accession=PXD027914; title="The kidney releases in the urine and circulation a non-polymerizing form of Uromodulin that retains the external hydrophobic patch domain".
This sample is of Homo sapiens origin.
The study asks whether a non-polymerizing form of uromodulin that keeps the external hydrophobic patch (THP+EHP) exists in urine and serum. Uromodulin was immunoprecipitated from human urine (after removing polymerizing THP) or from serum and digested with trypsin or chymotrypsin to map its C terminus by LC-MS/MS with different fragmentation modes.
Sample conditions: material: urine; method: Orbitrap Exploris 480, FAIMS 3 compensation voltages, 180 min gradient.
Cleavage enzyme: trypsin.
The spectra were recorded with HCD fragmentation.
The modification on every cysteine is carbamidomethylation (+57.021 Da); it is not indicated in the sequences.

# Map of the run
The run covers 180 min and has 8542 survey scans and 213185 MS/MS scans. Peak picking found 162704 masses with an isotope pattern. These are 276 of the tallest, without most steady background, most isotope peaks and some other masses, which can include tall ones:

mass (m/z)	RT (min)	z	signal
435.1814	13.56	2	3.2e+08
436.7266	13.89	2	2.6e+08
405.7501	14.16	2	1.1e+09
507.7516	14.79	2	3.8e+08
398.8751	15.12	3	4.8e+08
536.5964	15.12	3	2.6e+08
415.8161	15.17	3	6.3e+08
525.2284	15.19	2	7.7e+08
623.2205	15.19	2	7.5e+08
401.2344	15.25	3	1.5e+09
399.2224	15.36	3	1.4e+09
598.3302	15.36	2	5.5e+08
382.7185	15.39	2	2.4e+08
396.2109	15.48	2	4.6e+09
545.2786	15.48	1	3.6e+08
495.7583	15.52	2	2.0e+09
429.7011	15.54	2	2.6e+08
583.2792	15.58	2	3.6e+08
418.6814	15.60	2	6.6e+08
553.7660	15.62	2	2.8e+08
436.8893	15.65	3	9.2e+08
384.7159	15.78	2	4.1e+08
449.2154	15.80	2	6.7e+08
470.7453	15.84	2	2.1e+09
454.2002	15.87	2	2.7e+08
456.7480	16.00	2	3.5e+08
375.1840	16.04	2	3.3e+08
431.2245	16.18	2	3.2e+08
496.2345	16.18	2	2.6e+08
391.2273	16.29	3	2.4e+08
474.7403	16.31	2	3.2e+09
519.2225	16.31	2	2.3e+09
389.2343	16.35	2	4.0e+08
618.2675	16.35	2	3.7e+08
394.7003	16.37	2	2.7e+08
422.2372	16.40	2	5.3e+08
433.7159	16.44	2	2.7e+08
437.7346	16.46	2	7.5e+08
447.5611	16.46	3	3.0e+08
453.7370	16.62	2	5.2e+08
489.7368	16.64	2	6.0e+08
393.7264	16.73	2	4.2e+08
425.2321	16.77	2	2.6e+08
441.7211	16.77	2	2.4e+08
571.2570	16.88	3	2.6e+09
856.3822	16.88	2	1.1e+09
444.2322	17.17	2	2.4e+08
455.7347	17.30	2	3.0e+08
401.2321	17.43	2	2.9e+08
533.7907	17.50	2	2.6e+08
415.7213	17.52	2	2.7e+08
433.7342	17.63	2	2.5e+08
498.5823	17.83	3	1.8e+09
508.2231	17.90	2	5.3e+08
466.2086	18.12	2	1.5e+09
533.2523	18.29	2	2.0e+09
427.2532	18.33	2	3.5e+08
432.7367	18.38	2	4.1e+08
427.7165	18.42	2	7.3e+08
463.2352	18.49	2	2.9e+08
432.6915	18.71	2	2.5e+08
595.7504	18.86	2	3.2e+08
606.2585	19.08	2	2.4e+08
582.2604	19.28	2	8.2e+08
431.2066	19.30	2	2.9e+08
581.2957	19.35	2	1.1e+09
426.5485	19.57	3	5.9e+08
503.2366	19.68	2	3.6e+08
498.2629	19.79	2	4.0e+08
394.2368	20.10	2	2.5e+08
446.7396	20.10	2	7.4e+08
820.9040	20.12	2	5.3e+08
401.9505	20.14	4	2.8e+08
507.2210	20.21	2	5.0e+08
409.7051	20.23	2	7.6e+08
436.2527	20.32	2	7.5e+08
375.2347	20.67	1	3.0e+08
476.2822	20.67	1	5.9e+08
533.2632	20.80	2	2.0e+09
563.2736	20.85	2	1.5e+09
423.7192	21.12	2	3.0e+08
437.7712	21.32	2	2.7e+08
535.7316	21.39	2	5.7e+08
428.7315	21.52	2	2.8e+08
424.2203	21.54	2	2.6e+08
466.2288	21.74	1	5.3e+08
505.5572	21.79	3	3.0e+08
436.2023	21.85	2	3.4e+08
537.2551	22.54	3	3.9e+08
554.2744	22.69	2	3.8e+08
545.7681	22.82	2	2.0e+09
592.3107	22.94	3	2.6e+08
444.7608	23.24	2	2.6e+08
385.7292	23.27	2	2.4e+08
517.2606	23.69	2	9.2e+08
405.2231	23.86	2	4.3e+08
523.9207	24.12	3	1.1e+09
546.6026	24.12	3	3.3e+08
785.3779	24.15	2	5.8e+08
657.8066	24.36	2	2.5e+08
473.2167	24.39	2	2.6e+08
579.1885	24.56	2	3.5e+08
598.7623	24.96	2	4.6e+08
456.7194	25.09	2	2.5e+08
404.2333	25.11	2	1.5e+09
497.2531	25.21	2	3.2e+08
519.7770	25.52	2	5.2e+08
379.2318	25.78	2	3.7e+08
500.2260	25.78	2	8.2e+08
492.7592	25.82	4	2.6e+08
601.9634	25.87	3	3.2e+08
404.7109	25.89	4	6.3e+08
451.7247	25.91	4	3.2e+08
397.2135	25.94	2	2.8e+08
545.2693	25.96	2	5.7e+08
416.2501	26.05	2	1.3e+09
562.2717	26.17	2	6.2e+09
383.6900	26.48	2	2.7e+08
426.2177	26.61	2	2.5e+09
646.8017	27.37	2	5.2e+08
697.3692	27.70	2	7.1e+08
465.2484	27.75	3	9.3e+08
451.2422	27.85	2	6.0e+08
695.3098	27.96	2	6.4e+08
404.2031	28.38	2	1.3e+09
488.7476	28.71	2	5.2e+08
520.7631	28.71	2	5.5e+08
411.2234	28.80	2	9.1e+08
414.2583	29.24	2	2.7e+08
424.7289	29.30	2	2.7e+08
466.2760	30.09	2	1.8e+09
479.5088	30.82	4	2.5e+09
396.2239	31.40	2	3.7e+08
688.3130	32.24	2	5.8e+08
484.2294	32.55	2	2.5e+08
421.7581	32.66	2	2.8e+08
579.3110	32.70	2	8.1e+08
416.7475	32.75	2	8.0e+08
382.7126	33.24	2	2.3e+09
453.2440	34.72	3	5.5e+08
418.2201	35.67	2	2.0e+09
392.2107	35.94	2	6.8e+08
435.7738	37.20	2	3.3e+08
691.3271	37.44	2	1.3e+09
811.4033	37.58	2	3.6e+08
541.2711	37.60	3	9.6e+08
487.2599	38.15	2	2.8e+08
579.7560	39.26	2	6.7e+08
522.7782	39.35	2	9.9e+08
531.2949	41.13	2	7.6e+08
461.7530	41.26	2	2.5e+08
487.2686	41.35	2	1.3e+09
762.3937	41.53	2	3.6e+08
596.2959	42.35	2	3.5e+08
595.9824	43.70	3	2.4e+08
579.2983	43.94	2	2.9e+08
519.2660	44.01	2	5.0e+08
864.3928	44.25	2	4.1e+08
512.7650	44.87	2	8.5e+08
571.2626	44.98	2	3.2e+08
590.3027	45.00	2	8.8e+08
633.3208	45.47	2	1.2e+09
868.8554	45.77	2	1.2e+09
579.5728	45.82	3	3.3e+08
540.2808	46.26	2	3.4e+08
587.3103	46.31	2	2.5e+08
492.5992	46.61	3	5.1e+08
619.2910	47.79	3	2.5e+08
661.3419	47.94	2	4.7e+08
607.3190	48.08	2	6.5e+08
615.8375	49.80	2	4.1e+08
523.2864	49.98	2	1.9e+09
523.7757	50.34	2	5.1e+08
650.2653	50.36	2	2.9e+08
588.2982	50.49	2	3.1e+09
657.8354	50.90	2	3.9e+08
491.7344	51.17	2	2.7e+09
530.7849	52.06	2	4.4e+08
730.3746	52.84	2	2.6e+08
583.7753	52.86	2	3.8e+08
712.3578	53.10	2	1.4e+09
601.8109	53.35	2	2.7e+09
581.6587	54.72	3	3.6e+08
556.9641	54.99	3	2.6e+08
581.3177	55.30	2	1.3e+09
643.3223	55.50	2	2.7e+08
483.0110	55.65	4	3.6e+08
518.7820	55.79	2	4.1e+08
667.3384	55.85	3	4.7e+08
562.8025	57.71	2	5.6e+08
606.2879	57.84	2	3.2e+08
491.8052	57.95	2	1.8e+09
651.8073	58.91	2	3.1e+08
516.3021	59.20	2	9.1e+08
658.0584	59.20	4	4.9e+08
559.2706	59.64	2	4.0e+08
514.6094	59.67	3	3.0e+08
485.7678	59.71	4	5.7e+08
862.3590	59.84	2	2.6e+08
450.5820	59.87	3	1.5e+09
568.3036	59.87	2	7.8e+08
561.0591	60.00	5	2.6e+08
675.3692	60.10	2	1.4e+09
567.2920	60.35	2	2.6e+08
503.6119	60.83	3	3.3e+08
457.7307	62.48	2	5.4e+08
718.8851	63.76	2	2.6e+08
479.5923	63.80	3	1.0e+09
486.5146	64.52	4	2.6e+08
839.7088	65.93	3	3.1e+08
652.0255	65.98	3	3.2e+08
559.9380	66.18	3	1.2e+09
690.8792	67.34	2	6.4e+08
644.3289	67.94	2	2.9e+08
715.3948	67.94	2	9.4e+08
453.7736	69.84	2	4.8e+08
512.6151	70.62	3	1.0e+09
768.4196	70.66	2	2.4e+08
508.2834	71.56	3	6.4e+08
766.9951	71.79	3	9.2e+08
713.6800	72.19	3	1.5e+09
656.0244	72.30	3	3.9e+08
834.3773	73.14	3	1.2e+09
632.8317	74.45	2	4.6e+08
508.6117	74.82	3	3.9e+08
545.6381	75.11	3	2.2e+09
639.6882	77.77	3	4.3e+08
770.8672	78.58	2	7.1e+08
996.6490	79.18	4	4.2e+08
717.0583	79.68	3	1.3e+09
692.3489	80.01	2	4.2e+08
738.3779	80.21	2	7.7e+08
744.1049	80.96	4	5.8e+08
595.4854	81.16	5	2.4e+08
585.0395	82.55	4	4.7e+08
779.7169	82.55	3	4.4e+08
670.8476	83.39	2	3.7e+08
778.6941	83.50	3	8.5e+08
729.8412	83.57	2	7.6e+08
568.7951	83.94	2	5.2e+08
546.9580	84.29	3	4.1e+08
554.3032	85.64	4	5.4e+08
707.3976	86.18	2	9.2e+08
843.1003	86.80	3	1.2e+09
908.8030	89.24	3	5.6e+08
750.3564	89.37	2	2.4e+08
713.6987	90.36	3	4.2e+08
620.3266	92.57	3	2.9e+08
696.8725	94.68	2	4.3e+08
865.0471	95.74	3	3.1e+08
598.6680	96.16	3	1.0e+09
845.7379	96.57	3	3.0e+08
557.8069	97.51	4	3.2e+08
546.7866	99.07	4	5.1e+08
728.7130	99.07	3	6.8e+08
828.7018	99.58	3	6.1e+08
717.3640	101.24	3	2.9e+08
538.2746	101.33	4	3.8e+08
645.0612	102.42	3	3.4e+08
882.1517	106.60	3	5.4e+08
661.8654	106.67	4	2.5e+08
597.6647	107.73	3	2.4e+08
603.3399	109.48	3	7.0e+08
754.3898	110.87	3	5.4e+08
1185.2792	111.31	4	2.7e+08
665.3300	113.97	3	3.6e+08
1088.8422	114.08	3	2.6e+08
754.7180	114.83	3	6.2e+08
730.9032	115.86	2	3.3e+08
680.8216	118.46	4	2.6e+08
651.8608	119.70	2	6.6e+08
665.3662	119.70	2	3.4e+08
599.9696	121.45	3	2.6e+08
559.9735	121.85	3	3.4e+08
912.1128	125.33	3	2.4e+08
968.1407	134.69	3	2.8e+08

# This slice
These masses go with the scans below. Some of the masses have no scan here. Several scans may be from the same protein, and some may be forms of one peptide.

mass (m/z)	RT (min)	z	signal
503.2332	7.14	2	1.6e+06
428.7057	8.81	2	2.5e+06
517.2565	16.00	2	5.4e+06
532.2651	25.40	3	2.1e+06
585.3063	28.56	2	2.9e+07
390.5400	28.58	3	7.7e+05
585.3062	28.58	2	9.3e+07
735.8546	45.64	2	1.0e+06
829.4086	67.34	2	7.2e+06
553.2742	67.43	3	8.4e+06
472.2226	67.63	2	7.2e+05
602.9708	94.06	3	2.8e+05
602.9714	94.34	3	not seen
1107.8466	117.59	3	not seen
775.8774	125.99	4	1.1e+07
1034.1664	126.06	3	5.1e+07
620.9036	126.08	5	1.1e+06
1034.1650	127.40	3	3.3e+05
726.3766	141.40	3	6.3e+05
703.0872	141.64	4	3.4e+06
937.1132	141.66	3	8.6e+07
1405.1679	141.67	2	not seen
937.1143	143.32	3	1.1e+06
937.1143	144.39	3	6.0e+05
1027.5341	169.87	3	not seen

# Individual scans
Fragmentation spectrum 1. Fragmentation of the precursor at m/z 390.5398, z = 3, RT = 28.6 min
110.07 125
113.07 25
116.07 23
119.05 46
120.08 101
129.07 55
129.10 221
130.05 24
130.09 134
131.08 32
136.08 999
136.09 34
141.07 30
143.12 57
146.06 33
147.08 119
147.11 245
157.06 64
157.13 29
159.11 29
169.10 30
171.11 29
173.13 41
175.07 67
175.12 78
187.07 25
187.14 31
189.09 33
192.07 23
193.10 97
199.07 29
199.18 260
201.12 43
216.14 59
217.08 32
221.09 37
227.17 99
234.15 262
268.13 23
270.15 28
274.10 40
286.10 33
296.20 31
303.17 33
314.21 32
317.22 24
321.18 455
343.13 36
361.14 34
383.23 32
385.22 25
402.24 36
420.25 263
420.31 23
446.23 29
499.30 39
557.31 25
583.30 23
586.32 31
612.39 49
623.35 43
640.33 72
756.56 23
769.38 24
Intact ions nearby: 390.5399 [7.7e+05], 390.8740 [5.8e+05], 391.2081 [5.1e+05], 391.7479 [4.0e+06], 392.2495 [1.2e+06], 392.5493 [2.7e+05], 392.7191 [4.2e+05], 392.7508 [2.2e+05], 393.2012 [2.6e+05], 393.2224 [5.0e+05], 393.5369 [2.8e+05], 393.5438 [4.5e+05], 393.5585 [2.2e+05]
Fragment ions:
147.11  y1 +K
234.15  y2 +S
321.18  y3 +S
420.25  y4 +V
583.30  y5 +Y
640.33  y6 +G
769.38  y7 +E
227.17  b2 +LI
314.21  b3 +S
129.10  y1-18
130.09  y1-17
216.14  y2-18
303.17  y3-18
402.24  y4-18
296.20  b3-18
383.23  b4-18
199.18  a2
147.08  internal-SS-28
157.06  internal-SS-18
173.13  internal-IS-28
175.07  internal-SS
187.07  internal-EG
189.09  internal-SE-28
193.10  internal-GY-28
199.07  internal-SE-18
201.12  internal-IS
217.08  internal-SE
221.09  internal-GY
274.10  internal-SEG
361.14  internal-SSEG
136.08  imm(Y)
What it could be:
#1 LISSEGYVSSK (99%)

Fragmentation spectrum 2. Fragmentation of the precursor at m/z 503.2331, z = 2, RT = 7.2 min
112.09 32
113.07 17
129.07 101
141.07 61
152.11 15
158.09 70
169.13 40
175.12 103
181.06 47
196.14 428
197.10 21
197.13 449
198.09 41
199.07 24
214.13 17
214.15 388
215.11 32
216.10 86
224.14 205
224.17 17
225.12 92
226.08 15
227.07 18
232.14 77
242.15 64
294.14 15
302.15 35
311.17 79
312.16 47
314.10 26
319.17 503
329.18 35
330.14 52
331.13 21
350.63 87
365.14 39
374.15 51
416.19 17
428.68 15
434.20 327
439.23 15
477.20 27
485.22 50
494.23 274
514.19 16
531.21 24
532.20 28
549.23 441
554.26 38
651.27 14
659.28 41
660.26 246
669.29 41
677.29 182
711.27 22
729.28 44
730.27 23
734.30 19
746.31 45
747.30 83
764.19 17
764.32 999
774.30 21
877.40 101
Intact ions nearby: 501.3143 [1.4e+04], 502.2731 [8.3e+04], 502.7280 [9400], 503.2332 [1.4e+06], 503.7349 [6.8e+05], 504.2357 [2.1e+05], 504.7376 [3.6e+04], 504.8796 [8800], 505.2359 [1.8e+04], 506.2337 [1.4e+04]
Fragment ions:
175.12  y1 +R
232.14  y2 +G
319.17  y3 +S
434.20  y4 +D
549.23  y5 +D
677.29  y6 +Q
764.32  y7 +S
877.40  y8 +L
242.15  b2 +QL
329.18  b3 +S
158.09  y1-17
214.13  y2-18
215.11  y2-17
302.15  y3-17
416.19  y4-18
531.21  y5-18
532.20  y5-17
659.28  y6-18
660.26  y6-17
330.14  y6-18(2+)
746.31  y7-18
747.30  y7-17
374.15  y7-17(2+)
224.14  b2-18
225.12  b2-17
311.17  b3-18
312.16  b3-17
439.23  b4-18
554.26  b5-18
669.29  b6-18
214.15  a2
494.23  parent-18(2+)
198.09  internal-SQ-18
216.10  internal-SQ
331.13  internal-SQD
112.09  imm(R-17)
What it could be:
#1 QLSQDDSGR (99%)

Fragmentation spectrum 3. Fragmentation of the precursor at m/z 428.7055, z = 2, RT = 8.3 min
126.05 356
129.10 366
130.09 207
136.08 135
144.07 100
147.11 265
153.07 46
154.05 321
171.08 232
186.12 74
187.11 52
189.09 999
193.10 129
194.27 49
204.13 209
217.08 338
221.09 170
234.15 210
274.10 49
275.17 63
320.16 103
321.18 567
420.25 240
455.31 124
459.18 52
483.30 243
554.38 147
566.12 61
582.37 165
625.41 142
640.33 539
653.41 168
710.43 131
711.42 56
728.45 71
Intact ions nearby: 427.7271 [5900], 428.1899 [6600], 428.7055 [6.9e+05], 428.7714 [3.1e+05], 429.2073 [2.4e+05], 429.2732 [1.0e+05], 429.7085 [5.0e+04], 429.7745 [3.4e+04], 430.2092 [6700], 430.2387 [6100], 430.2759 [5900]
Against scan 1, this peptide measures about 313.20 Da lighter. Shared peaks include that scan's y1, y2, y3, y4 and y6.
Fragment ions:
147.11  y1 +K
234.15  y2 +S
321.18  y3 +S
420.25  y4 +V
640.33  y6 +GY
217.08  b2 +SE
274.10  b3 +G
129.10  y1-18
130.09  y1-17
189.09  a2
187.11  internal-VS
193.10  internal-GY-28
221.09  internal-GY
320.16  internal-GYV
136.08  imm(Y)
What it could be:
#1 SEGYVSSK (99%)

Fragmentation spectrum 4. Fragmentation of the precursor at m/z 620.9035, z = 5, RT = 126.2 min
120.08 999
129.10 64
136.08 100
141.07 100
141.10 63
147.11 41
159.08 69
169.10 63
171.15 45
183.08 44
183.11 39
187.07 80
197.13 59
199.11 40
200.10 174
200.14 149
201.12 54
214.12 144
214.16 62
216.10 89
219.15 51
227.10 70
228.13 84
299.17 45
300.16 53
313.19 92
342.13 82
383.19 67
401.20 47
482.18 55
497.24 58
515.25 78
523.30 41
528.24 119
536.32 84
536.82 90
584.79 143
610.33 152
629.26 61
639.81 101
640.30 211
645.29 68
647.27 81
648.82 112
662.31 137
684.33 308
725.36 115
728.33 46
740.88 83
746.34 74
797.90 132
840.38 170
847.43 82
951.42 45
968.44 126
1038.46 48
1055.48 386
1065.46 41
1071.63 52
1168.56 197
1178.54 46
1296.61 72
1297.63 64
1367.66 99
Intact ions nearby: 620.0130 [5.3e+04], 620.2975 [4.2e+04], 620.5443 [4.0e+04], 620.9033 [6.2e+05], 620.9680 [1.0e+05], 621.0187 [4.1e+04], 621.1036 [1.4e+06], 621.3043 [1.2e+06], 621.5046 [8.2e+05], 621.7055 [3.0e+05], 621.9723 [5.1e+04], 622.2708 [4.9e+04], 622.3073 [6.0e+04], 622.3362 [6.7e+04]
Fragment ions:
147.11  y1 +K
523.30  y4 +GRY
610.33  y5 +S
725.36  y6 +D
840.38  y7 +D
968.44  y8 +Q
1055.48  y9 +S
528.24  y9(2+)
1168.56  y10 +L
584.79  y10(2+)
1296.61  y11 +Q
648.82  y11(2+)
1367.66  y12 +A
684.33  y12(2+)
740.88  y13(2+) +I
797.90  y14(2+) +N
847.43  y15(2+) +V
187.07  b2 +AN(deam)
300.16  b3 +L
401.20  b4 +T
515.25  b5 +N
662.31  b6 +F
129.10  y1-18
951.42  y8-17
639.81  y11-18(2+)
640.30  y11-17(2+)
383.19  b4-18
497.24  b5-18
645.29  b6-17
159.08  a2
183.11  internal-LS-18
199.11  internal-PE-28
200.10  internal-AQ
200.14  internal-NI-28
201.12  internal-LS
214.12  internal-VN
216.10  internal-TN
227.10  internal-PE
228.13  internal-NI
299.17  internal-NIA
313.19  internal-VVN
342.13  internal-PEN(deam)
647.27  internal-PEN(deam)GTF
120.08  imm(F)
136.08  imm(Y)
What it could be:
#1 AN(deam)LTNFPEN(deam)GTFVVNIAQLSQDDSGRYK (95%)

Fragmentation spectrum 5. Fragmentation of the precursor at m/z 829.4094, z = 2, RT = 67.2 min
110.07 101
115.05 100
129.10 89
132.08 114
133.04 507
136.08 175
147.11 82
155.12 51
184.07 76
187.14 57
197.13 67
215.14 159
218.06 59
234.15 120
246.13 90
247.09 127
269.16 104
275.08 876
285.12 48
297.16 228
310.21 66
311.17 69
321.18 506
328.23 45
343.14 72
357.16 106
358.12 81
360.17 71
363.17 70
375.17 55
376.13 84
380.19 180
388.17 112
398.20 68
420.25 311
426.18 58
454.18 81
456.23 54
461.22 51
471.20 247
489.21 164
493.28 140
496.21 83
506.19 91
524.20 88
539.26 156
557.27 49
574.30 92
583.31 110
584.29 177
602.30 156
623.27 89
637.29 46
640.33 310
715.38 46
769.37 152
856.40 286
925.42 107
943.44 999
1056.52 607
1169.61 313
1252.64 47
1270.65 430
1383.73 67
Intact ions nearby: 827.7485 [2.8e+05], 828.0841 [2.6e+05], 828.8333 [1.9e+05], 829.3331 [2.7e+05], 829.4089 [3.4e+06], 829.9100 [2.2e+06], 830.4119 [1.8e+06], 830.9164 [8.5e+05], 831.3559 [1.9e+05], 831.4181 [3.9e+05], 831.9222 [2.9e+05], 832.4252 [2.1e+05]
Compared with scan 1, the neutral mass is about 488.21 Da heavier. Shared peaks include scan 1's y1, y2, y3, y4, y5, y6 and y7. Moved by the same mass: that scan's b2 to 715.38 (b7 here).
Fragment ions:
147.11  y1 +K
234.15  y2 +S
321.18  y3 +S
420.25  y4 +V
583.31  y5 +Y
640.33  y6 +G
769.37  y7 +E
856.40  y8 +S
943.44  y9 +S
1056.52  y10 +I
1169.61  y11 +L
1270.65  y12 +T
1383.73  y13 +I
115.05  b2 +GG
275.08  b3 +C
388.17  b4 +I
489.21  b5 +T
602.30  b6 +L
715.38  b7 +I
129.10  y1-18
925.42  y9-18
1252.64  y12-18
471.20  b5-18
584.29  b6-18
247.09  a3
360.17  a4
574.30  a6
187.14  internal-IT-28
197.13  internal-IT-18
215.14  internal-IT
218.06  internal-GC
310.21  internal-ITL-18
328.23  internal-ITL
357.16  internal-CIT-18
375.17  internal-CIT
133.04  imm(C(cam))
136.08  imm(Y)
What it could be:
#1 GGCITLISSEGYVSSK (99%)

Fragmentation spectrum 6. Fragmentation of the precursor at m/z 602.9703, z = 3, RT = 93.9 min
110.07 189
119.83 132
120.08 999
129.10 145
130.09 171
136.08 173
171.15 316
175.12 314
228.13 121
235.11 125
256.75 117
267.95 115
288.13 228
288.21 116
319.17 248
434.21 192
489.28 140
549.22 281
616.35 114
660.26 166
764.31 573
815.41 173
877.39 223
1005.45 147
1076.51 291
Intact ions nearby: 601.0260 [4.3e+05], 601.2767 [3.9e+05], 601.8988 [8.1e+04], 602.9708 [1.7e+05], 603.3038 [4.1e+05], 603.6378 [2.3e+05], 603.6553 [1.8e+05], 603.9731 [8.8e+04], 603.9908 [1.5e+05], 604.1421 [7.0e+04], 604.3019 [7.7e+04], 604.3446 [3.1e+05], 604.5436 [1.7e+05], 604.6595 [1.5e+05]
Compared with scan 2, the neutral mass is about 801.44 Da heavier. The peaks in common include that scan's y1, y3, y4, y5, y7 and y8.
Fragment ions:
175.12  y1 +R
319.17  y3 +SG
434.21  y4 +D
549.22  y5 +D
764.31  y7 +SQ
877.39  y8 +L
1005.45  y9 +Q
1076.51  y10 +A
660.26  y6-17
288.13  b3-18
228.13  internal-NI
120.08  imm(F)
What it could be:
#1 GTFVVNIAQLSQDDSGR (99%)

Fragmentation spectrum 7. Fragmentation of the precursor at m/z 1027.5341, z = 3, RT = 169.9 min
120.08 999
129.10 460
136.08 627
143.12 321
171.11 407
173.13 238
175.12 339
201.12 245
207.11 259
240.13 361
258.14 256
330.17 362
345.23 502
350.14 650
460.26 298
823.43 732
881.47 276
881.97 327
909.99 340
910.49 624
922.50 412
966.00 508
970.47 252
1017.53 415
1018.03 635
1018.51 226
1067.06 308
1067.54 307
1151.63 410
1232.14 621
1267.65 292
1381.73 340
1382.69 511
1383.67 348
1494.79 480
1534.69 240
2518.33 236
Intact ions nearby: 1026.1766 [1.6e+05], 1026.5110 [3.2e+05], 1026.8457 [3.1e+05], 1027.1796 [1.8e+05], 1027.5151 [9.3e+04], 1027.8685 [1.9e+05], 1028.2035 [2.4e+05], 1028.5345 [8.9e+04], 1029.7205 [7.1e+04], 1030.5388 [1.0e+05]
Fragment ions:
175.12  y1 +R
345.23  y3 +LG
823.43  y7
922.50  y8 +V
1151.63  y10 +TK
1494.79  y13 +LN(deam)D
881.47  y16(2+) +PGL
909.99  y17(2+) +G
1017.53  y19(2+) +SQ
1067.06  y20(2+) +V
171.11  b2 +GL
258.14  b3 +S
240.13  b3-18
143.12  a2
173.13  internal-LS-28
201.12  internal-LS
330.17  internal-SLE
350.14  internal-SFD
120.08  imm(F)
136.08  imm(Y)
881.97  y16(2+) M+1
910.49  y17(2+) M+1
1018.03  y19(2+) M+1
What it could be:
#1 GLSFDVSLEVSQGPGLLN(deam)DTKVYTVDLGR (60%)

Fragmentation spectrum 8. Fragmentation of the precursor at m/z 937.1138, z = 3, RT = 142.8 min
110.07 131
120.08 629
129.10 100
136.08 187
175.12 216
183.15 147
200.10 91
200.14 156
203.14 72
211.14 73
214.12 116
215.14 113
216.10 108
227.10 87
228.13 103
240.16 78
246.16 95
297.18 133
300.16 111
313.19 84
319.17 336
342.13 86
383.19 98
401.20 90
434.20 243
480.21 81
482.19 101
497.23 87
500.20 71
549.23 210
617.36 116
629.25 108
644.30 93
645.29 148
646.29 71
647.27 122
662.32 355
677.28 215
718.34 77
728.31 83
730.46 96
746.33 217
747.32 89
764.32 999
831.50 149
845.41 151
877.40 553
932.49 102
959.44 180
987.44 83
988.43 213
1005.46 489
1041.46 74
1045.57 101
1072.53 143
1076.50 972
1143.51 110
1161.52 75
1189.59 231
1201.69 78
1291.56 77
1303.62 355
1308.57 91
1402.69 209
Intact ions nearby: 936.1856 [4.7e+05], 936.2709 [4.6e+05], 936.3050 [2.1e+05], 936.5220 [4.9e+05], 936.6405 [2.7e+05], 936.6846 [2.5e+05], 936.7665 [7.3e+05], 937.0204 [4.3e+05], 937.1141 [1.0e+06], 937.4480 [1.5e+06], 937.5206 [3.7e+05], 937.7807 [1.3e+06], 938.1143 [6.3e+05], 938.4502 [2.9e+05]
Compared with scan 4, this peptide measures about 291.16 Da lighter. The peaks in common include that scan's b3, b4 and b6. Moved by the same mass: that scan's y5 to 319.17 (y3 here), y6 to 434.20 (y4 here), y7 to 549.23 (y5 here), y8 to 677.28 (y6 here), y9 to 764.32 (y7 here).
Fragment ions:
175.12  y1 +R
319.17  y3 +SG
434.20  y4 +D
549.23  y5 +D
677.28  y6 +Q
764.32  y7 +S
877.40  y8 +L
1005.46  y9 +Q
1076.50  y10 +A
1189.59  y11 +I
1303.62  y12 +N
1402.69  y13 +V
300.16  b3 +AN(deam)L
401.20  b4 +T
662.32  b6 +NF
1161.52  b11
1308.57  b12 +F
987.44  y9-18
988.43  y9-17
383.19  b4-18
497.23  b5-18
644.30  b6-18
645.29  b6-17
1291.56  b12-17
200.10  internal-AQ
200.14  internal-NI-28
214.12  internal-VN
215.14  internal-LT
216.10  internal-TN
227.10  internal-PE
228.13  internal-NI
313.19  internal-VVN
342.13  internal-PEN(deam)
500.20  internal-PEN(deam)GT
647.27  internal-PEN(deam)GTF
120.08  imm(F)
What it could be:
#1 AN(deam)LTNFPEN(deam)GTFVVNIAQLSQDDSGR (95%)

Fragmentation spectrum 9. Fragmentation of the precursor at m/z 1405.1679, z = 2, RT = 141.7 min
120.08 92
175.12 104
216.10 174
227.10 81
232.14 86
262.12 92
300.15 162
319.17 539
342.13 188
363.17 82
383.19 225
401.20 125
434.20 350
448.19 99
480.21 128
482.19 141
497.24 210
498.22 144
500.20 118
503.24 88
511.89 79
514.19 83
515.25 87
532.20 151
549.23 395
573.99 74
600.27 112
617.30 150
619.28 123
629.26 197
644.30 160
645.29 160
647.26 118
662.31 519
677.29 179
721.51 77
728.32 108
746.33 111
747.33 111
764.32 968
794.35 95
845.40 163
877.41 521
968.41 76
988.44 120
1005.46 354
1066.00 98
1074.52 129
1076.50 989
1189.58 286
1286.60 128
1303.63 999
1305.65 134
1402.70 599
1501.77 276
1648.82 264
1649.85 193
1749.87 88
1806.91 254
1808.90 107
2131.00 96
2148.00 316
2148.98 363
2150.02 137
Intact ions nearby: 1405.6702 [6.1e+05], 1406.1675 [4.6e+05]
The same neutral mass as scan 8, at another charge. Shared peaks include scan 8's y6, y7, y8, y9, y10, y11, y12 and y13.
Fragment ions:
175.12  y1 +R
232.14  y2 +G
319.17  y3 +S
434.20  y4 +D
549.23  y5 +D
677.29  y6 +Q
764.32  y7 +S
877.41  y8 +L
1005.46  y9 +Q
1076.50  y10 +A
1189.58  y11 +I
1303.63  y12 +N
1402.70  y13 +V
1501.77  y14 +V
1648.82  y15 +F
1749.87  y16 +T
1806.91  y17 +G
2148.00  y20 +PEN(deam)
1074.52  y20(2+)
300.15  b3 +AN(deam)L
401.20  b4 +T
515.25  b5 +N
662.31  b6 +F
532.20  y5-17
988.44  y9-17
1286.60  y12-17
2131.00  y20-17
1066.00  y20-17(2+)
383.19  b4-18
497.24  b5-18
498.22  b5-17
644.30  b6-18
645.29  b6-17
216.10  internal-TN
262.12  internal-NF
342.13  internal-PEN(deam)
363.17  internal-TNF
500.20  internal-PEN(deam)GT
120.08  imm(F)
What it could be:
#1 AN(deam)LTNFPEN(deam)GTFVVNIAQLSQDDSGR (95%)

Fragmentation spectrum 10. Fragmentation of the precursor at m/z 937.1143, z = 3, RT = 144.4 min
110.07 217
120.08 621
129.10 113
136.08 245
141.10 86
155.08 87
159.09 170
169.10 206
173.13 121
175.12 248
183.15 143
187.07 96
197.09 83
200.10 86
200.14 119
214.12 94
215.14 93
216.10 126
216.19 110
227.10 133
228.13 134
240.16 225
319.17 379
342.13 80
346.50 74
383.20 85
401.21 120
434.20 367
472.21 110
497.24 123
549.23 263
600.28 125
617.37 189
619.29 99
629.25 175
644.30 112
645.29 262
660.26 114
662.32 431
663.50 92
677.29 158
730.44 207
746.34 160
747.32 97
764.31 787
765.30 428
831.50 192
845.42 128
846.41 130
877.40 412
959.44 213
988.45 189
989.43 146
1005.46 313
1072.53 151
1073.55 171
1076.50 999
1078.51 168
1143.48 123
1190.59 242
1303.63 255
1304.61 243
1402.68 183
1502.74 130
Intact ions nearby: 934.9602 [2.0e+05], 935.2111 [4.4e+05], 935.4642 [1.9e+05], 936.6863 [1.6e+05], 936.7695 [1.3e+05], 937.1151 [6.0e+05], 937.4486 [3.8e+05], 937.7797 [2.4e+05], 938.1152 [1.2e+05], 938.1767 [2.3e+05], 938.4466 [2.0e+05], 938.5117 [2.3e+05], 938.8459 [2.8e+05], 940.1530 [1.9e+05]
Same neutral mass as scan 9, at another charge, but 3 min later. Shared peaks include that scan's y5, y6, y7, y8, y9, y10, y12 and y13.
Fragment ions:
175.12  y1 +R
319.17  y3 +SG
434.20  y4 +D
549.23  y5 +D
677.29  y6 +Q
764.31  y7 +S
877.40  y8 +L
1005.46  y9 +Q
1076.50  y10 +A
1303.63  y12 +NI
1402.68  y13 +V
187.07  b2 +AN(deam)
401.21  b4 +LT
662.32  b6 +NF
660.26  y6-17
988.45  y9-17
383.20  b4-18
497.24  b5-18
644.30  b6-18
645.29  b6-17
1143.48  b11-18
200.10  internal-AQ
200.14  internal-NI-28
214.12  internal-VN
215.14  internal-LT
216.10  internal-TN
227.10  internal-PE
228.13  internal-NI
342.13  internal-PEN(deam)
120.08  imm(F)
What it could be:
#1 AN(deam)LTNFPEN(deam)GTFVVNIAQLSQDDSGR (85%)
#2 AN(deam)LTNFPENGTFVVN(deam)IAQLSQDDSGR (15%)

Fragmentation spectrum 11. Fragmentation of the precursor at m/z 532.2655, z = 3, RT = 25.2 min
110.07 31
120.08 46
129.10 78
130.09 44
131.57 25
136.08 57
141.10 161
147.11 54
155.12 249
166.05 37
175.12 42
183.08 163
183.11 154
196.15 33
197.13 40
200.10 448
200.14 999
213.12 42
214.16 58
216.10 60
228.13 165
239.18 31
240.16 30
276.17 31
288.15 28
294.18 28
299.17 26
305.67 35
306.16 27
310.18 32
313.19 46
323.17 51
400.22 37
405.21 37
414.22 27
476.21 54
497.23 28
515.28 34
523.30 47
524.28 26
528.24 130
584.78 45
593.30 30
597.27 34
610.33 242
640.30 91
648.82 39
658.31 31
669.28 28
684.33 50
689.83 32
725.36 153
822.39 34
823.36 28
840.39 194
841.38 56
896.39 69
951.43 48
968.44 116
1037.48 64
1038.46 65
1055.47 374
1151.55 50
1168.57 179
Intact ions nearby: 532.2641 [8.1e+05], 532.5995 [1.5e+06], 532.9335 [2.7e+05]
Compared with scan 4, this peptide measures about 1505.71 Da lighter. Shared peaks include that scan's y7, y8, y9, y9(2+), y10, y10(2+), y11(2+) and y12(2+).
Fragment ions:
147.11  y1 +K
523.30  y4 +GRY
610.33  y5 +S
305.67  y5(2+)
725.36  y6 +D
840.39  y7 +D
968.44  y8 +Q
1055.47  y9 +S
528.24  y9(2+)
1168.57  y10 +L
584.78  y10(2+)
648.82  y11(2+) +Q
684.33  y12(2+) +A
228.13  b2 +NI
299.17  b3 +A
129.10  y1-18
130.09  y1-17
593.30  y5-17
823.36  y7-17
951.43  y8-17
476.21  y8-17(2+)
1037.48  y9-18
1038.46  y9-17
640.30  y11-17(2+)
200.14  a2
200.10  internal-AQ
216.10  internal-SQ
313.19  internal-IAQ
400.22  internal-AQLS
136.08  imm(Y)
What it could be:
#1 NIAQLSQDDSGRYK (99%)

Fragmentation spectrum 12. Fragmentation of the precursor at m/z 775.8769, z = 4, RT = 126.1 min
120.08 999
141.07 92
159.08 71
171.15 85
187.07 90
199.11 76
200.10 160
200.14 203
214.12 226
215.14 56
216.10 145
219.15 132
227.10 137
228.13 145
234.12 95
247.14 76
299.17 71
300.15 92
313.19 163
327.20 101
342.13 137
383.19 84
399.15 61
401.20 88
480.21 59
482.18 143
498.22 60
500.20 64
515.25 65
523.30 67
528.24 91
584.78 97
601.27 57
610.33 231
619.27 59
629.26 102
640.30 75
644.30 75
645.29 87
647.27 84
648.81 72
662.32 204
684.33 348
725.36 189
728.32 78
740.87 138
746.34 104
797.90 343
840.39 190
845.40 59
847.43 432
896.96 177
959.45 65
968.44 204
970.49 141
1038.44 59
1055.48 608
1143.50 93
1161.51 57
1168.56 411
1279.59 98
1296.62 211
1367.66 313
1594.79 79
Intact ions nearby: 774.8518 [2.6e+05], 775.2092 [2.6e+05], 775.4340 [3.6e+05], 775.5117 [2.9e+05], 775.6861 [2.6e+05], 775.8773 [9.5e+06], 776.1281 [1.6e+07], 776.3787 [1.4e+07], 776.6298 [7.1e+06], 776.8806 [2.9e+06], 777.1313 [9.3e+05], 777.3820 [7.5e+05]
The same neutral mass as scan 4, at another charge and at about the same time. Recurring here: scan 4's y10(2+), y11, y11(2+), y12, y12(2+), y13(2+), y14(2+) and y15(2+).
Fragment ions:
523.30  y4
610.33  y5 +S
725.36  y6 +D
840.39  y7 +D
968.44  y8 +Q
1055.48  y9 +S
528.24  y9(2+)
1168.56  y10 +L
584.78  y10(2+)
1296.62  y11 +Q
648.81  y11(2+)
1367.66  y12 +A
684.33  y12(2+)
740.87  y13(2+) +I
1594.79  y14 +N
797.90  y14(2+)
847.43  y15(2+) +V
896.96  y16(2+) +V
970.49  y17(2+) +F
187.07  b2 +AN(deam)
300.15  b3 +L
401.20  b4 +T
515.25  b5 +N
662.32  b6 +F
1161.51  b11
1038.44  y9-17
1279.59  y11-17
640.30  y11-17(2+)
383.19  b4-18
498.22  b5-17
644.30  b6-18
645.29  b6-17
1143.50  b11-18
159.08  a2
199.11  internal-PE-28
200.10  internal-AQ
200.14  internal-NI-28
214.12  internal-VN
215.14  internal-LT
216.10  internal-TN
219.15  internal-FV-28
227.10  internal-PE
228.13  internal-NI
247.14  internal-FV
299.17  internal-NIA
313.19  internal-VVN
327.20  internal-VNI
342.13  internal-PEN(deam)
399.15  internal-PEN(deam)G
500.20  internal-PEN(deam)GT
647.27  internal-PEN(deam)GTF
120.08  imm(F)
What it could be:
#1 AN(deam)LTNFPEN(deam)GTFVVNIAQLSQDDSGRYK (98%)

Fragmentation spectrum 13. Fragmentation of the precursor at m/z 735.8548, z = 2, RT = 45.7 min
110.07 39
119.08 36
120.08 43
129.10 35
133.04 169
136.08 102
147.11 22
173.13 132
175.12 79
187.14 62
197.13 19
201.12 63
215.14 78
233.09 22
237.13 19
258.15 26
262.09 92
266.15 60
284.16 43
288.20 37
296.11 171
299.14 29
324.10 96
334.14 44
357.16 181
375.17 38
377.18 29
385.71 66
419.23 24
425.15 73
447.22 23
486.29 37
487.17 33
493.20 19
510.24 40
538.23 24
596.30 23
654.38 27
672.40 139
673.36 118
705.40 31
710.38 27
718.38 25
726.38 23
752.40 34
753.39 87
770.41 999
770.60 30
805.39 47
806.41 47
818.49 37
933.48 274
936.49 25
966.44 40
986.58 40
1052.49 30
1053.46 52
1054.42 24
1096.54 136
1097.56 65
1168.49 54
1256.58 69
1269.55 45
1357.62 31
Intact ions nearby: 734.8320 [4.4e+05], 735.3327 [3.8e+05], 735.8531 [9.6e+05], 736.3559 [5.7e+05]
Fragment ions:
175.12  y1 +R
673.36  y6
770.41  y7 +P
385.71  y7(2+)
933.48  y8 +Y
1096.54  y9 +Y
1256.58  y10 +C
1357.62  y11 +T
215.14  b2 +IT
375.17  b3 +C
538.23  b4 +Y
752.40  y7-18
753.39  y7-17
197.13  b2-18
357.16  b3-18
187.14  a2
262.09  internal-TC
296.11  internal-CY-28
324.10  internal-CY
425.15  internal-TCY
596.30  internal-PPTSVN
133.04  imm(C(cam))
136.08  imm(Y)
What it could be:
#1 ITCYYPPTSVNR (99%)

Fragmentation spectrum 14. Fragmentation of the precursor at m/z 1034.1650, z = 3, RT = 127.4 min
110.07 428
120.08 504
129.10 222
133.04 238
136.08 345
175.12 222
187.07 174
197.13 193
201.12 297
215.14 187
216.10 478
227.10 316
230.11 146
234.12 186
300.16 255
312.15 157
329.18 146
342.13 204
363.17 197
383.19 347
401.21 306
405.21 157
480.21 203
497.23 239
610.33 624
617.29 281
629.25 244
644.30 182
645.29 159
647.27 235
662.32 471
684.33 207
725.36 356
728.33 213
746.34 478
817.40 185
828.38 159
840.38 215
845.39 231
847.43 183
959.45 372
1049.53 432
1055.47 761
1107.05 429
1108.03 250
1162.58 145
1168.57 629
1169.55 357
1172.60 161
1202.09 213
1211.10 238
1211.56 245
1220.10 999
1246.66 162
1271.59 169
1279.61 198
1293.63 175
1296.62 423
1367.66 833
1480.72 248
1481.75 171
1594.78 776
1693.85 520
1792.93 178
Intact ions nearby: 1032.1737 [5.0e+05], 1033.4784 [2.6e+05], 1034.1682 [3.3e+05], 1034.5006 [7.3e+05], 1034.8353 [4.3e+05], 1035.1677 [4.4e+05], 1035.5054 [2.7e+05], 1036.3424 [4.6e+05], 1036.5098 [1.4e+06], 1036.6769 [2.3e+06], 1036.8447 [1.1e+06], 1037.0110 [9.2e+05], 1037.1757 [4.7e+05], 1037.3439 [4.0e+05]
The same neutral mass as scan 12, at another charge. Shared peaks include that scan's y7, y9, y10, y11, y12, y12(2+), y14 and y15(2+).
Fragment ions:
610.33  y5
725.36  y6 +D
840.38  y7 +D
1055.47  y9 +SQ
1168.57  y10 +L
1296.62  y11 +Q
1367.66  y12 +A
684.33  y12(2+)
1480.72  y13 +I
1594.78  y14 +N
1693.85  y15 +V
847.43  y15(2+)
1792.93  y16 +V
1049.53  y19(2+) +GTF
1107.05  y20(2+) +N(deam)
1220.10  y22(2+) +PE
1293.63  y23(2+) +F
187.07  b2 +AN(deam)
300.16  b3 +L
401.21  b4 +T
662.32  b6 +NF
129.10  y1-18
1279.61  y11-17
1162.58  y21-18(2+)
1211.10  y22-18(2+)
1211.56  y22-17(2+)
383.19  b4-18
497.23  b5-18
644.30  b6-18
645.29  b6-17
197.13  internal-LT-18
201.12  internal-LS
215.14  internal-LT
216.10  internal-TN
227.10  internal-PE
329.18  internal-LTN
342.13  internal-PEN(deam)
363.17  internal-TNF
405.21  internal-GTFV
647.27  internal-PEN(deam)GTF
120.08  imm(F)
136.08  imm(Y)
What it could be:
#1 AN(deam)LTNFPEN(deam)GTFVVNIAQLSQDDSGRYK (98%)

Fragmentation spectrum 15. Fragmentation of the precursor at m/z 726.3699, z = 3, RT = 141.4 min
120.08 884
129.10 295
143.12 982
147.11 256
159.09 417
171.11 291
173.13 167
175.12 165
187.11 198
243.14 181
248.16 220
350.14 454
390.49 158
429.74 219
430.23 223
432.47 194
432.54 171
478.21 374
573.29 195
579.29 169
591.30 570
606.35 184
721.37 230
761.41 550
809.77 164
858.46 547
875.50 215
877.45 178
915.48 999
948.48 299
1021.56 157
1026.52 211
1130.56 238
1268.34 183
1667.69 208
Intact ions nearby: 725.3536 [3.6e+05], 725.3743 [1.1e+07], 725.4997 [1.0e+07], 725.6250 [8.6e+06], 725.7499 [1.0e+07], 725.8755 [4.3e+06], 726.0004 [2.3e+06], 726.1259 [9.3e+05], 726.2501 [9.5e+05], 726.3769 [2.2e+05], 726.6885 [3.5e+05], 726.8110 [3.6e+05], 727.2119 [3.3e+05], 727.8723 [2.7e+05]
Fragment ions:
147.11  y1 +K
248.16  y2 +T
478.21  y4 +N(deam)D
591.30  y5 +L
761.41  y7 +GL
858.46  y8 +P
429.74  y8(2+)
915.48  y9 +G
1130.56  y11 +SQ
171.11  b2 +GL
129.10  y1-18
573.29  y5-18
1026.52  y10-17
143.12  a2
187.11  internal-VS
243.14  internal-LE
350.14  internal-SFD
120.08  imm(F)
What it could be:
#1 GLSFDVSLEVSQGPGLLN(deam)DTK (95%)

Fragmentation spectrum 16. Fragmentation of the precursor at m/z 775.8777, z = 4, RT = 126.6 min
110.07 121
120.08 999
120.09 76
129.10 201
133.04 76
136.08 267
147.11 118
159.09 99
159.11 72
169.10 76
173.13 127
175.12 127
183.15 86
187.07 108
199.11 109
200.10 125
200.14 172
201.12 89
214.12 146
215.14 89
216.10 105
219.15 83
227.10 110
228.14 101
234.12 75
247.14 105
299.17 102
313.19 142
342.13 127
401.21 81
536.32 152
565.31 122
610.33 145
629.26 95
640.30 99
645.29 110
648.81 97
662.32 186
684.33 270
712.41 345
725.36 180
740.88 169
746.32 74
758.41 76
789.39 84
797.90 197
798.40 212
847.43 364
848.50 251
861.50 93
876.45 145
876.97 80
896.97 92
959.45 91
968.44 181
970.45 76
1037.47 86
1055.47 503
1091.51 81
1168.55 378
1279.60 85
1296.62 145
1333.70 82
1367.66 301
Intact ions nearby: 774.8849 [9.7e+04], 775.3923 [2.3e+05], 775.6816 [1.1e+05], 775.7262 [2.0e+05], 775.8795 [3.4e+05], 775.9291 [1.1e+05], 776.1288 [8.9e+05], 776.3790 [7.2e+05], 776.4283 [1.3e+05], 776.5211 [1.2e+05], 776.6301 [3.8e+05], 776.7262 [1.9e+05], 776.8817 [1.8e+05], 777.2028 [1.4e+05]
The same neutral mass as scan 4, at another charge and at about the same time. Shared peaks include that scan's y10, y11, y11(2+), y12, y12(2+), y13(2+), y14(2+) and y15(2+).
Fragment ions:
147.11  y1 +K
610.33  y5
725.36  y6 +D
968.44  y8 +QD
1055.47  y9 +S
1168.55  y10 +L
1296.62  y11 +Q
648.81  y11(2+)
1367.66  y12 +A
684.33  y12(2+)
740.88  y13(2+) +I
797.90  y14(2+) +N
847.43  y15(2+) +V
896.97  y16(2+) +V
187.07  b2 +AN(deam)
401.21  b4 +LT
662.32  b6 +NF
129.10  y1-18
1037.47  y9-18
1279.60  y11-17
640.30  y11-17(2+)
789.39  y14-17(2+)
645.29  b6-17
173.13  internal-LS-28
199.11  internal-PE-28
200.10  internal-AQ
200.14  internal-NI-28
201.12  internal-LS
214.12  internal-VN
215.14  internal-LT
216.10  internal-TN
219.15  internal-FV-28
227.10  internal-PE
228.14  internal-NI
247.14  internal-FV
299.17  internal-NIA
313.19  internal-VVN
342.13  internal-PEN(deam)
120.08  imm(F)
136.08  imm(Y)
798.40  y14(2+) M+1
What it could be:
#1 AN(deam)LTNFPEN(deam)GTFVVNIAQLSQDDSGRYK (85%)
#2 ANLTN(deam)FPEN(deam)GTFVVNIAQLSQDDSGRYK (5%)

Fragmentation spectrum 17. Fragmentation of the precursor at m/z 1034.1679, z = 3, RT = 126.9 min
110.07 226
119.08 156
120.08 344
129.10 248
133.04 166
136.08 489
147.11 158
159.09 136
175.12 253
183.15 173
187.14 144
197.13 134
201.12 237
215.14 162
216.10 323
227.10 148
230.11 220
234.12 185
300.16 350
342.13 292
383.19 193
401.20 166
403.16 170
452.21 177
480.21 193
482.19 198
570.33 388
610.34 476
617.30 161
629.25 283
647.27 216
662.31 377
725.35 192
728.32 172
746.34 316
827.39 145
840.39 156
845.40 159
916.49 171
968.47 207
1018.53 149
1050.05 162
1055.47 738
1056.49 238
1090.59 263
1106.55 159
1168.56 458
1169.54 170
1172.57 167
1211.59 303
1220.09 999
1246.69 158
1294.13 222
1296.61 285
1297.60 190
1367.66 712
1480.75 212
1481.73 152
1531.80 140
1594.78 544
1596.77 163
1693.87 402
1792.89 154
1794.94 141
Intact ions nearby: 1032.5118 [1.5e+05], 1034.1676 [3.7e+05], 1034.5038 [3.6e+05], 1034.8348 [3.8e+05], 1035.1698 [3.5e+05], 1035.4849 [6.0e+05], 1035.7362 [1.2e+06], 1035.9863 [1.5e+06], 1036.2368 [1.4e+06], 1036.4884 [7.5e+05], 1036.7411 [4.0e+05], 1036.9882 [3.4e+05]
Same neutral mass as scan 16, in a different charge state and at about the same time. The peaks in common include scan 16's b6, y1, y5, y6, y9, y10, y11 and y12.
Fragment ions:
147.11  y1 +K
610.34  y5
725.35  y6 +D
840.39  y7 +D
1055.47  y9 +SQ
1168.56  y10 +L
1296.61  y11 +Q
1367.66  y12 +A
1480.75  y13 +I
1594.78  y14 +N
1693.87  y15 +V
1792.89  y16 +V
1220.09  y22(2+)
300.16  b3 +AN(deam)L
401.20  b4 +T
662.31  b6 +NF
129.10  y1-18
1211.59  y22-17(2+)
383.19  b4-18
187.14  internal-LT-28
197.13  internal-LT-18
201.12  internal-LS
215.14  internal-LT
216.10  internal-TN
227.10  internal-PE
342.13  internal-PEN(deam)
647.27  internal-PEN(deam)GTF
120.08  imm(F)
136.08  imm(Y)
What it could be:
#1 AN(deam)LTNFPEN(deam)GTFVVNIAQLSQDDSGRYK (95%)

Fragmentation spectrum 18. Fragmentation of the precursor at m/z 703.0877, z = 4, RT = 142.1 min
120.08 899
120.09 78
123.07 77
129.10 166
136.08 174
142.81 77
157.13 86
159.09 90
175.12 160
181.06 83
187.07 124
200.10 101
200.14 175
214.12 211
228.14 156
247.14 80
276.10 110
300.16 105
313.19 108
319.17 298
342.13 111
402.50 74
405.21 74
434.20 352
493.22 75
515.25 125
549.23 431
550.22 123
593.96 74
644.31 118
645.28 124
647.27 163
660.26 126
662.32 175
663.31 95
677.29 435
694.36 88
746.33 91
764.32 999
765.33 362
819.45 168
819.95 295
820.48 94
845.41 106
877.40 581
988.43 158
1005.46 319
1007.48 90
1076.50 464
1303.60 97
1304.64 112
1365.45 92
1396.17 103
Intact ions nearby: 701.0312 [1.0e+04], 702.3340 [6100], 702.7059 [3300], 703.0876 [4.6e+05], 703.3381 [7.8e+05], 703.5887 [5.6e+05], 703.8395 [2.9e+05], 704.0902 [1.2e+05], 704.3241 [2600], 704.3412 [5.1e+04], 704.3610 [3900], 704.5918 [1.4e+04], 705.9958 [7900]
The same neutral mass as scan 9, at another charge and at about the same time. The peaks in common include scan 9's y3, y4, y5, y6, y7, y8, y9 and y10.
Fragment ions:
175.12  y1 +R
319.17  y3 +SG
434.20  y4 +D
549.23  y5 +D
677.29  y6 +Q
764.32  y7 +S
877.40  y8 +L
1005.46  y9 +Q
1076.50  y10 +A
187.07  b2 +AN(deam)
300.16  b3 +L
515.25  b5 +TN
662.32  b6 +F
660.26  y6-17
988.43  y9-17
644.31  b6-18
645.28  b6-17
200.10  internal-AQ
200.14  internal-NI-28
214.12  internal-VN
228.14  internal-NI
247.14  internal-FV
313.19  internal-VVN
342.13  internal-PEN(deam)
647.27  internal-PEN(deam)GTF
120.08  imm(F)
What it could be:
#1 AN(deam)LTNFPEN(deam)GTFVVNIAQLSQDDSGR (85%)
#2 AN(deam)LTNFPENGTFVVN(deam)IAQLSQDDSGR (10%)

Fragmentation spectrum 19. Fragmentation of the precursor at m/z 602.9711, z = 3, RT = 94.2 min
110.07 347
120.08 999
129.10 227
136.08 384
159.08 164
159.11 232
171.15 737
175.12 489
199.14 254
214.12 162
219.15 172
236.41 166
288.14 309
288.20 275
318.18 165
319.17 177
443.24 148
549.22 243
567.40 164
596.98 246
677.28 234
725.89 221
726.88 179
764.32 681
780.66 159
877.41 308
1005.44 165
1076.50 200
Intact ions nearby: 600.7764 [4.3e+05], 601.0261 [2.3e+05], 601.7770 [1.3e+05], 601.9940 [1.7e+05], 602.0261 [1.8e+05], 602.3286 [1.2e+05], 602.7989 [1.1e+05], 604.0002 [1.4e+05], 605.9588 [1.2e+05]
The same precursor as scan 6 and at about the same time. Shared peaks include scan 6's y1, y3, y5, y7, y8 and y10.
Fragment ions:
175.12  y1 +R
319.17  y3 +SG
549.22  y5 +DD
677.28  y6 +Q
764.32  y7 +S
877.41  y8 +L
1076.50  y10 +AQ
159.08  b2 +GT
288.14  b3-18
171.15  internal-VV-28
199.14  internal-VV
214.12  internal-VN
120.08  imm(F)
What it could be:
#1 GTFVVNIAQLSQDDSGR (99%)

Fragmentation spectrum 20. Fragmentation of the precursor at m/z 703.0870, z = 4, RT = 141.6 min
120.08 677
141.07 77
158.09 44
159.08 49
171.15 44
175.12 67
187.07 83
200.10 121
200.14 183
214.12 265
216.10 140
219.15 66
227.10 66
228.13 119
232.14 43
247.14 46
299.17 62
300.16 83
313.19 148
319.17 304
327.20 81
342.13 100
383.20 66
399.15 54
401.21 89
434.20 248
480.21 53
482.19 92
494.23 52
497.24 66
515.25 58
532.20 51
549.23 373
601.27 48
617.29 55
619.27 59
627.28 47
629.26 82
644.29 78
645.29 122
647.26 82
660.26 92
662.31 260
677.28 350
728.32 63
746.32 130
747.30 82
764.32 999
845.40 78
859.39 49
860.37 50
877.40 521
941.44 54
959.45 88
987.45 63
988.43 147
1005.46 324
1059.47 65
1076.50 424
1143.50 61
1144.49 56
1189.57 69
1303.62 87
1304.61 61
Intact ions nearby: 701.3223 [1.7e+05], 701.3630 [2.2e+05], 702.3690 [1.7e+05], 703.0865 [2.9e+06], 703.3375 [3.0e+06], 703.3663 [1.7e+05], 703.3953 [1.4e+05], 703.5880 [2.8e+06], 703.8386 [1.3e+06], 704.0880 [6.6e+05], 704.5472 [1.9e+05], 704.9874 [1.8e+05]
The same neutral mass as scan 8, in a different charge state. The peaks in common include that scan's y5, y6, y7, y8, y9, y10, y11 and y12.
Fragment ions:
175.12  y1 +R
232.14  y2 +G
319.17  y3 +S
434.20  y4 +D
549.23  y5 +D
677.28  y6 +Q
764.32  y7 +S
877.40  y8 +L
1005.46  y9 +Q
1076.50  y10 +A
1189.57  y11 +I
1303.62  y12 +N
187.07  b2 +AN(deam)
300.16  b3 +L
401.21  b4 +T
515.25  b5 +N
662.31  b6 +F
158.09  y1-17
532.20  y5-17
660.26  y6-17
859.39  y8-18
860.37  y8-17
987.45  y9-18
988.43  y9-17
494.23  y9-18(2+)
1059.47  y10-17
383.20  b4-18
497.24  b5-18
645.29  b6-17
1143.50  b11-18
1144.49  b11-17
159.08  a2
200.10  internal-AQ
200.14  internal-NI-28
214.12  internal-VN
216.10  internal-TN
219.15  internal-FV-28
227.10  internal-PE
228.13  internal-NI
247.14  internal-FV
299.17  internal-NIA
313.19  internal-VVN
327.20  internal-VNI
342.13  internal-PEN(deam)
399.15  internal-PEN(deam)G
647.26  internal-PEN(deam)GTF
120.08  imm(F)
What it could be:
#1 AN(deam)LTNFPEN(deam)GTFVVNIAQLSQDDSGR (95%)

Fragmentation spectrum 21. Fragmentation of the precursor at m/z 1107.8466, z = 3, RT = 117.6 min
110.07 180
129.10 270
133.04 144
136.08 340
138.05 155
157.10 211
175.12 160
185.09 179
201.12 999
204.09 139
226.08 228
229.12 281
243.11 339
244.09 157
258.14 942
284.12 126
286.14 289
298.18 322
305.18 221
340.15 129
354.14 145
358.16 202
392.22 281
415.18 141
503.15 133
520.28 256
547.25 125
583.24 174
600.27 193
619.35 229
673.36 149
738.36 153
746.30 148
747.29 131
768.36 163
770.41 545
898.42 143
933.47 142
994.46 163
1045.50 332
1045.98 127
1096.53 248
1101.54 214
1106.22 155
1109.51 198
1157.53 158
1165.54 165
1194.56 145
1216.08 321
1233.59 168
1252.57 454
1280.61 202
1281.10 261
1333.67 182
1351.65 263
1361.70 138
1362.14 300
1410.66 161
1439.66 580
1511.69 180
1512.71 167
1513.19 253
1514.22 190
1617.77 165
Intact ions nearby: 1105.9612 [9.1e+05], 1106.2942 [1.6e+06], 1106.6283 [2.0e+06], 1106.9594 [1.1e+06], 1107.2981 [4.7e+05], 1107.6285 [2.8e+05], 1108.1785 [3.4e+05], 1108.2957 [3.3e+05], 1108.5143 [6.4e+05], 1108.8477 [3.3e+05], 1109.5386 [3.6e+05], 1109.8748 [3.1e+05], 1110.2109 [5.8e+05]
Fragment ions:
175.12  y1 +R
673.36  y6
770.41  y7 +P
933.47  y8 +Y
1096.53  y9 +Y
1362.14  y24(2+)
1410.66  y25(2+) +P
1512.71  y27(2+) +FG
1617.77  y29(2+) +PI
185.09  b2 +SP
298.18  b3 +I
1157.53  b11
157.10  a2
284.12  internal-GPE
286.14  internal-PTS
358.16  internal-EEV
133.04  imm(C(cam))
136.08  imm(Y)
What it could be:
#1 SPIFGPEEVNSVEGNSVSITCYYPPTSVNR with a sodium ion in place of a proton (+21.982 Da); the site is not settled (40%)

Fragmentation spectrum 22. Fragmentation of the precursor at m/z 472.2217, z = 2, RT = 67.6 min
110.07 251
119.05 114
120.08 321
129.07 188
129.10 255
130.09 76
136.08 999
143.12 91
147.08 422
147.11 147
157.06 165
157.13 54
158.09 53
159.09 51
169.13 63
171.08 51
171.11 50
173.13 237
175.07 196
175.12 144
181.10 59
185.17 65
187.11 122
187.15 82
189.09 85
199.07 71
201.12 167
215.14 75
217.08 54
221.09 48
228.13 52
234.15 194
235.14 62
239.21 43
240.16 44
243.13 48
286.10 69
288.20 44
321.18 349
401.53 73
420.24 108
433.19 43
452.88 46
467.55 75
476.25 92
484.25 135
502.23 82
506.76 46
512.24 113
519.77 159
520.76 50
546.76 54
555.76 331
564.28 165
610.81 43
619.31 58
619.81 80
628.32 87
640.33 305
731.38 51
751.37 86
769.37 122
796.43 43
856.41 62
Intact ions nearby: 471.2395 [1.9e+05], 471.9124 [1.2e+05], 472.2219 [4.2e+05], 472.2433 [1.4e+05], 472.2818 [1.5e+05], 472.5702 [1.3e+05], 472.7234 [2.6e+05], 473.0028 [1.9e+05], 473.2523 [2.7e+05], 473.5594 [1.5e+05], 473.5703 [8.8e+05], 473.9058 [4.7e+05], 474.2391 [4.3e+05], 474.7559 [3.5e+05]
Compared with scan 3, this peptide measures about 87.03 Da heavier. Shared peaks include that scan's y1, y2, y3, y4 and y6.
Fragment ions:
147.11  y1 +K
234.15  y2 +S
321.18  y3 +S
420.24  y4 +V
640.33  y6 +GY
769.37  y7 +E
856.41  y8 +S
175.07  b2 +SS
129.10  y1-18
130.09  y1-17
751.37  y7-18
157.06  b2-18
286.10  b3-18
147.08  a2
187.11  internal-VS
189.09  internal-SE-28
199.07  internal-SE-18
217.08  internal-SE
221.09  internal-GY
136.08  imm(Y)
What it could be:
#1 SSEGYVSSK (99%)

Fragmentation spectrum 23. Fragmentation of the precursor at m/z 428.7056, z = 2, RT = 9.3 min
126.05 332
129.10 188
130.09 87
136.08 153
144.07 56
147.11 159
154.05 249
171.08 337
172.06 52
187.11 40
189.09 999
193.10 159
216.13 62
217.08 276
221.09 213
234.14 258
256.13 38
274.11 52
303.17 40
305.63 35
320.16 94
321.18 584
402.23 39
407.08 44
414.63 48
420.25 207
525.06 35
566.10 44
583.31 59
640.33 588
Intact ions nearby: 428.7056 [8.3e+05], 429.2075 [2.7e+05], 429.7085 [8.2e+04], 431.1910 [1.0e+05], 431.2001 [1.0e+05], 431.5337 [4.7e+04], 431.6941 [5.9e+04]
Same precursor as scan 3. Recurring here: scan 3's b2, b3, y1, y2, y3, y4 and y6.
Fragment ions:
147.11  y1 +K
234.14  y2 +S
321.18  y3 +S
420.25  y4 +V
583.31  y5 +Y
640.33  y6 +G
217.08  b2 +SE
274.11  b3 +G
129.10  y1-18
130.09  y1-17
216.13  y2-18
303.17  y3-18
402.23  y4-18
189.09  a2
187.11  internal-VS
193.10  internal-GY-28
221.09  internal-GY
136.08  imm(Y)
What it could be:
#1 SEGYVSSK (99%)

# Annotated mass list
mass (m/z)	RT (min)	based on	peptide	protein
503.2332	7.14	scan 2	QLSQDDSGR	PIGR
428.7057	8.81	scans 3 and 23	SEGYVSSK	PIGR
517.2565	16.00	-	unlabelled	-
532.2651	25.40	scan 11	NIAQLSQDDSGRYK	PIGR
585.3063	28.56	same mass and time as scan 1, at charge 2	LISSEGYVSSK	PIGR
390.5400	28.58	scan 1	LISSEGYVSSK	PIGR
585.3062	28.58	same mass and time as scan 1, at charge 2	LISSEGYVSSK	PIGR
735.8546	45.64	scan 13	ITCYYPPTSVNR	PIGR
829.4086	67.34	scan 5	GGCITLISSEGYVSSK	PIGR
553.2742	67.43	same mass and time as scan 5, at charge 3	GGCITLISSEGYVSSK	PIGR
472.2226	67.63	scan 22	SSEGYVSSK	PIGR
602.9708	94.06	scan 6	GTFVVNIAQLSQDDSGR	PIGR
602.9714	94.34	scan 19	GTFVVNIAQLSQDDSGR	PIGR
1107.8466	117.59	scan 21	SPIFGPEEVNSVEGNSVSITCYYPPTSVNR and a sodium ion in place of a proton (+21.982 Da), position not fixed by the fragments (only a guess)	PIGR, if the peptide is right
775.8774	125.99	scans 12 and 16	AN(deam)LTNFPEN(deam)GTFVVNIAQLSQDDSGRYK	PIGR
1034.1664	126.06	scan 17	AN(deam)LTNFPEN(deam)GTFVVNIAQLSQDDSGRYK	PIGR
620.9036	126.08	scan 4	AN(deam)LTNFPEN(deam)GTFVVNIAQLSQDDSGRYK	PIGR
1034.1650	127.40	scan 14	AN(deam)LTNFPEN(deam)GTFVVNIAQLSQDDSGRYK	PIGR
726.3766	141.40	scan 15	GLSFDVSLEVSQGPGLLN(deam)DTK	PIGR
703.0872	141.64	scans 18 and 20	AN(deam)LTNFPEN(deam)GTFVVNIAQLSQDDSGR	PIGR
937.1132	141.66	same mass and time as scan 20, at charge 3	AN(deam)LTNFPEN(deam)GTFVVNIAQLSQDDSGR	PIGR
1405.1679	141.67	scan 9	AN(deam)LTNFPEN(deam)GTFVVNIAQLSQDDSGR	PIGR
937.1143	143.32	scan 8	AN(deam)LTNFPEN(deam)GTFVVNIAQLSQDDSGR	PIGR
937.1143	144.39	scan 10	AN(deam)LTNFPEN(deam)GTFVVNIAQLSQDDSGR (site uncertain)	PIGR
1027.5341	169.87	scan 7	GLSFDVSLEVSQGPGLLN(deam)DTKVYTVDLGR (uncertain)	PIGR, if the peptide is right

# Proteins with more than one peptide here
- Scans 1, 2, 3, 4, 5, 6, 8, 9, 10, 11, 12, 13, 14, 15, 16, 17, 18, 19, 20, 22 and 23: 11 peptides of Polymeric immunoglobulin receptor (PIGR, P01833). These scans cover residues 38-49, 62-77, 82-109 and 118-138 of its 764 residues. Scans 7 and 21 may belong here too.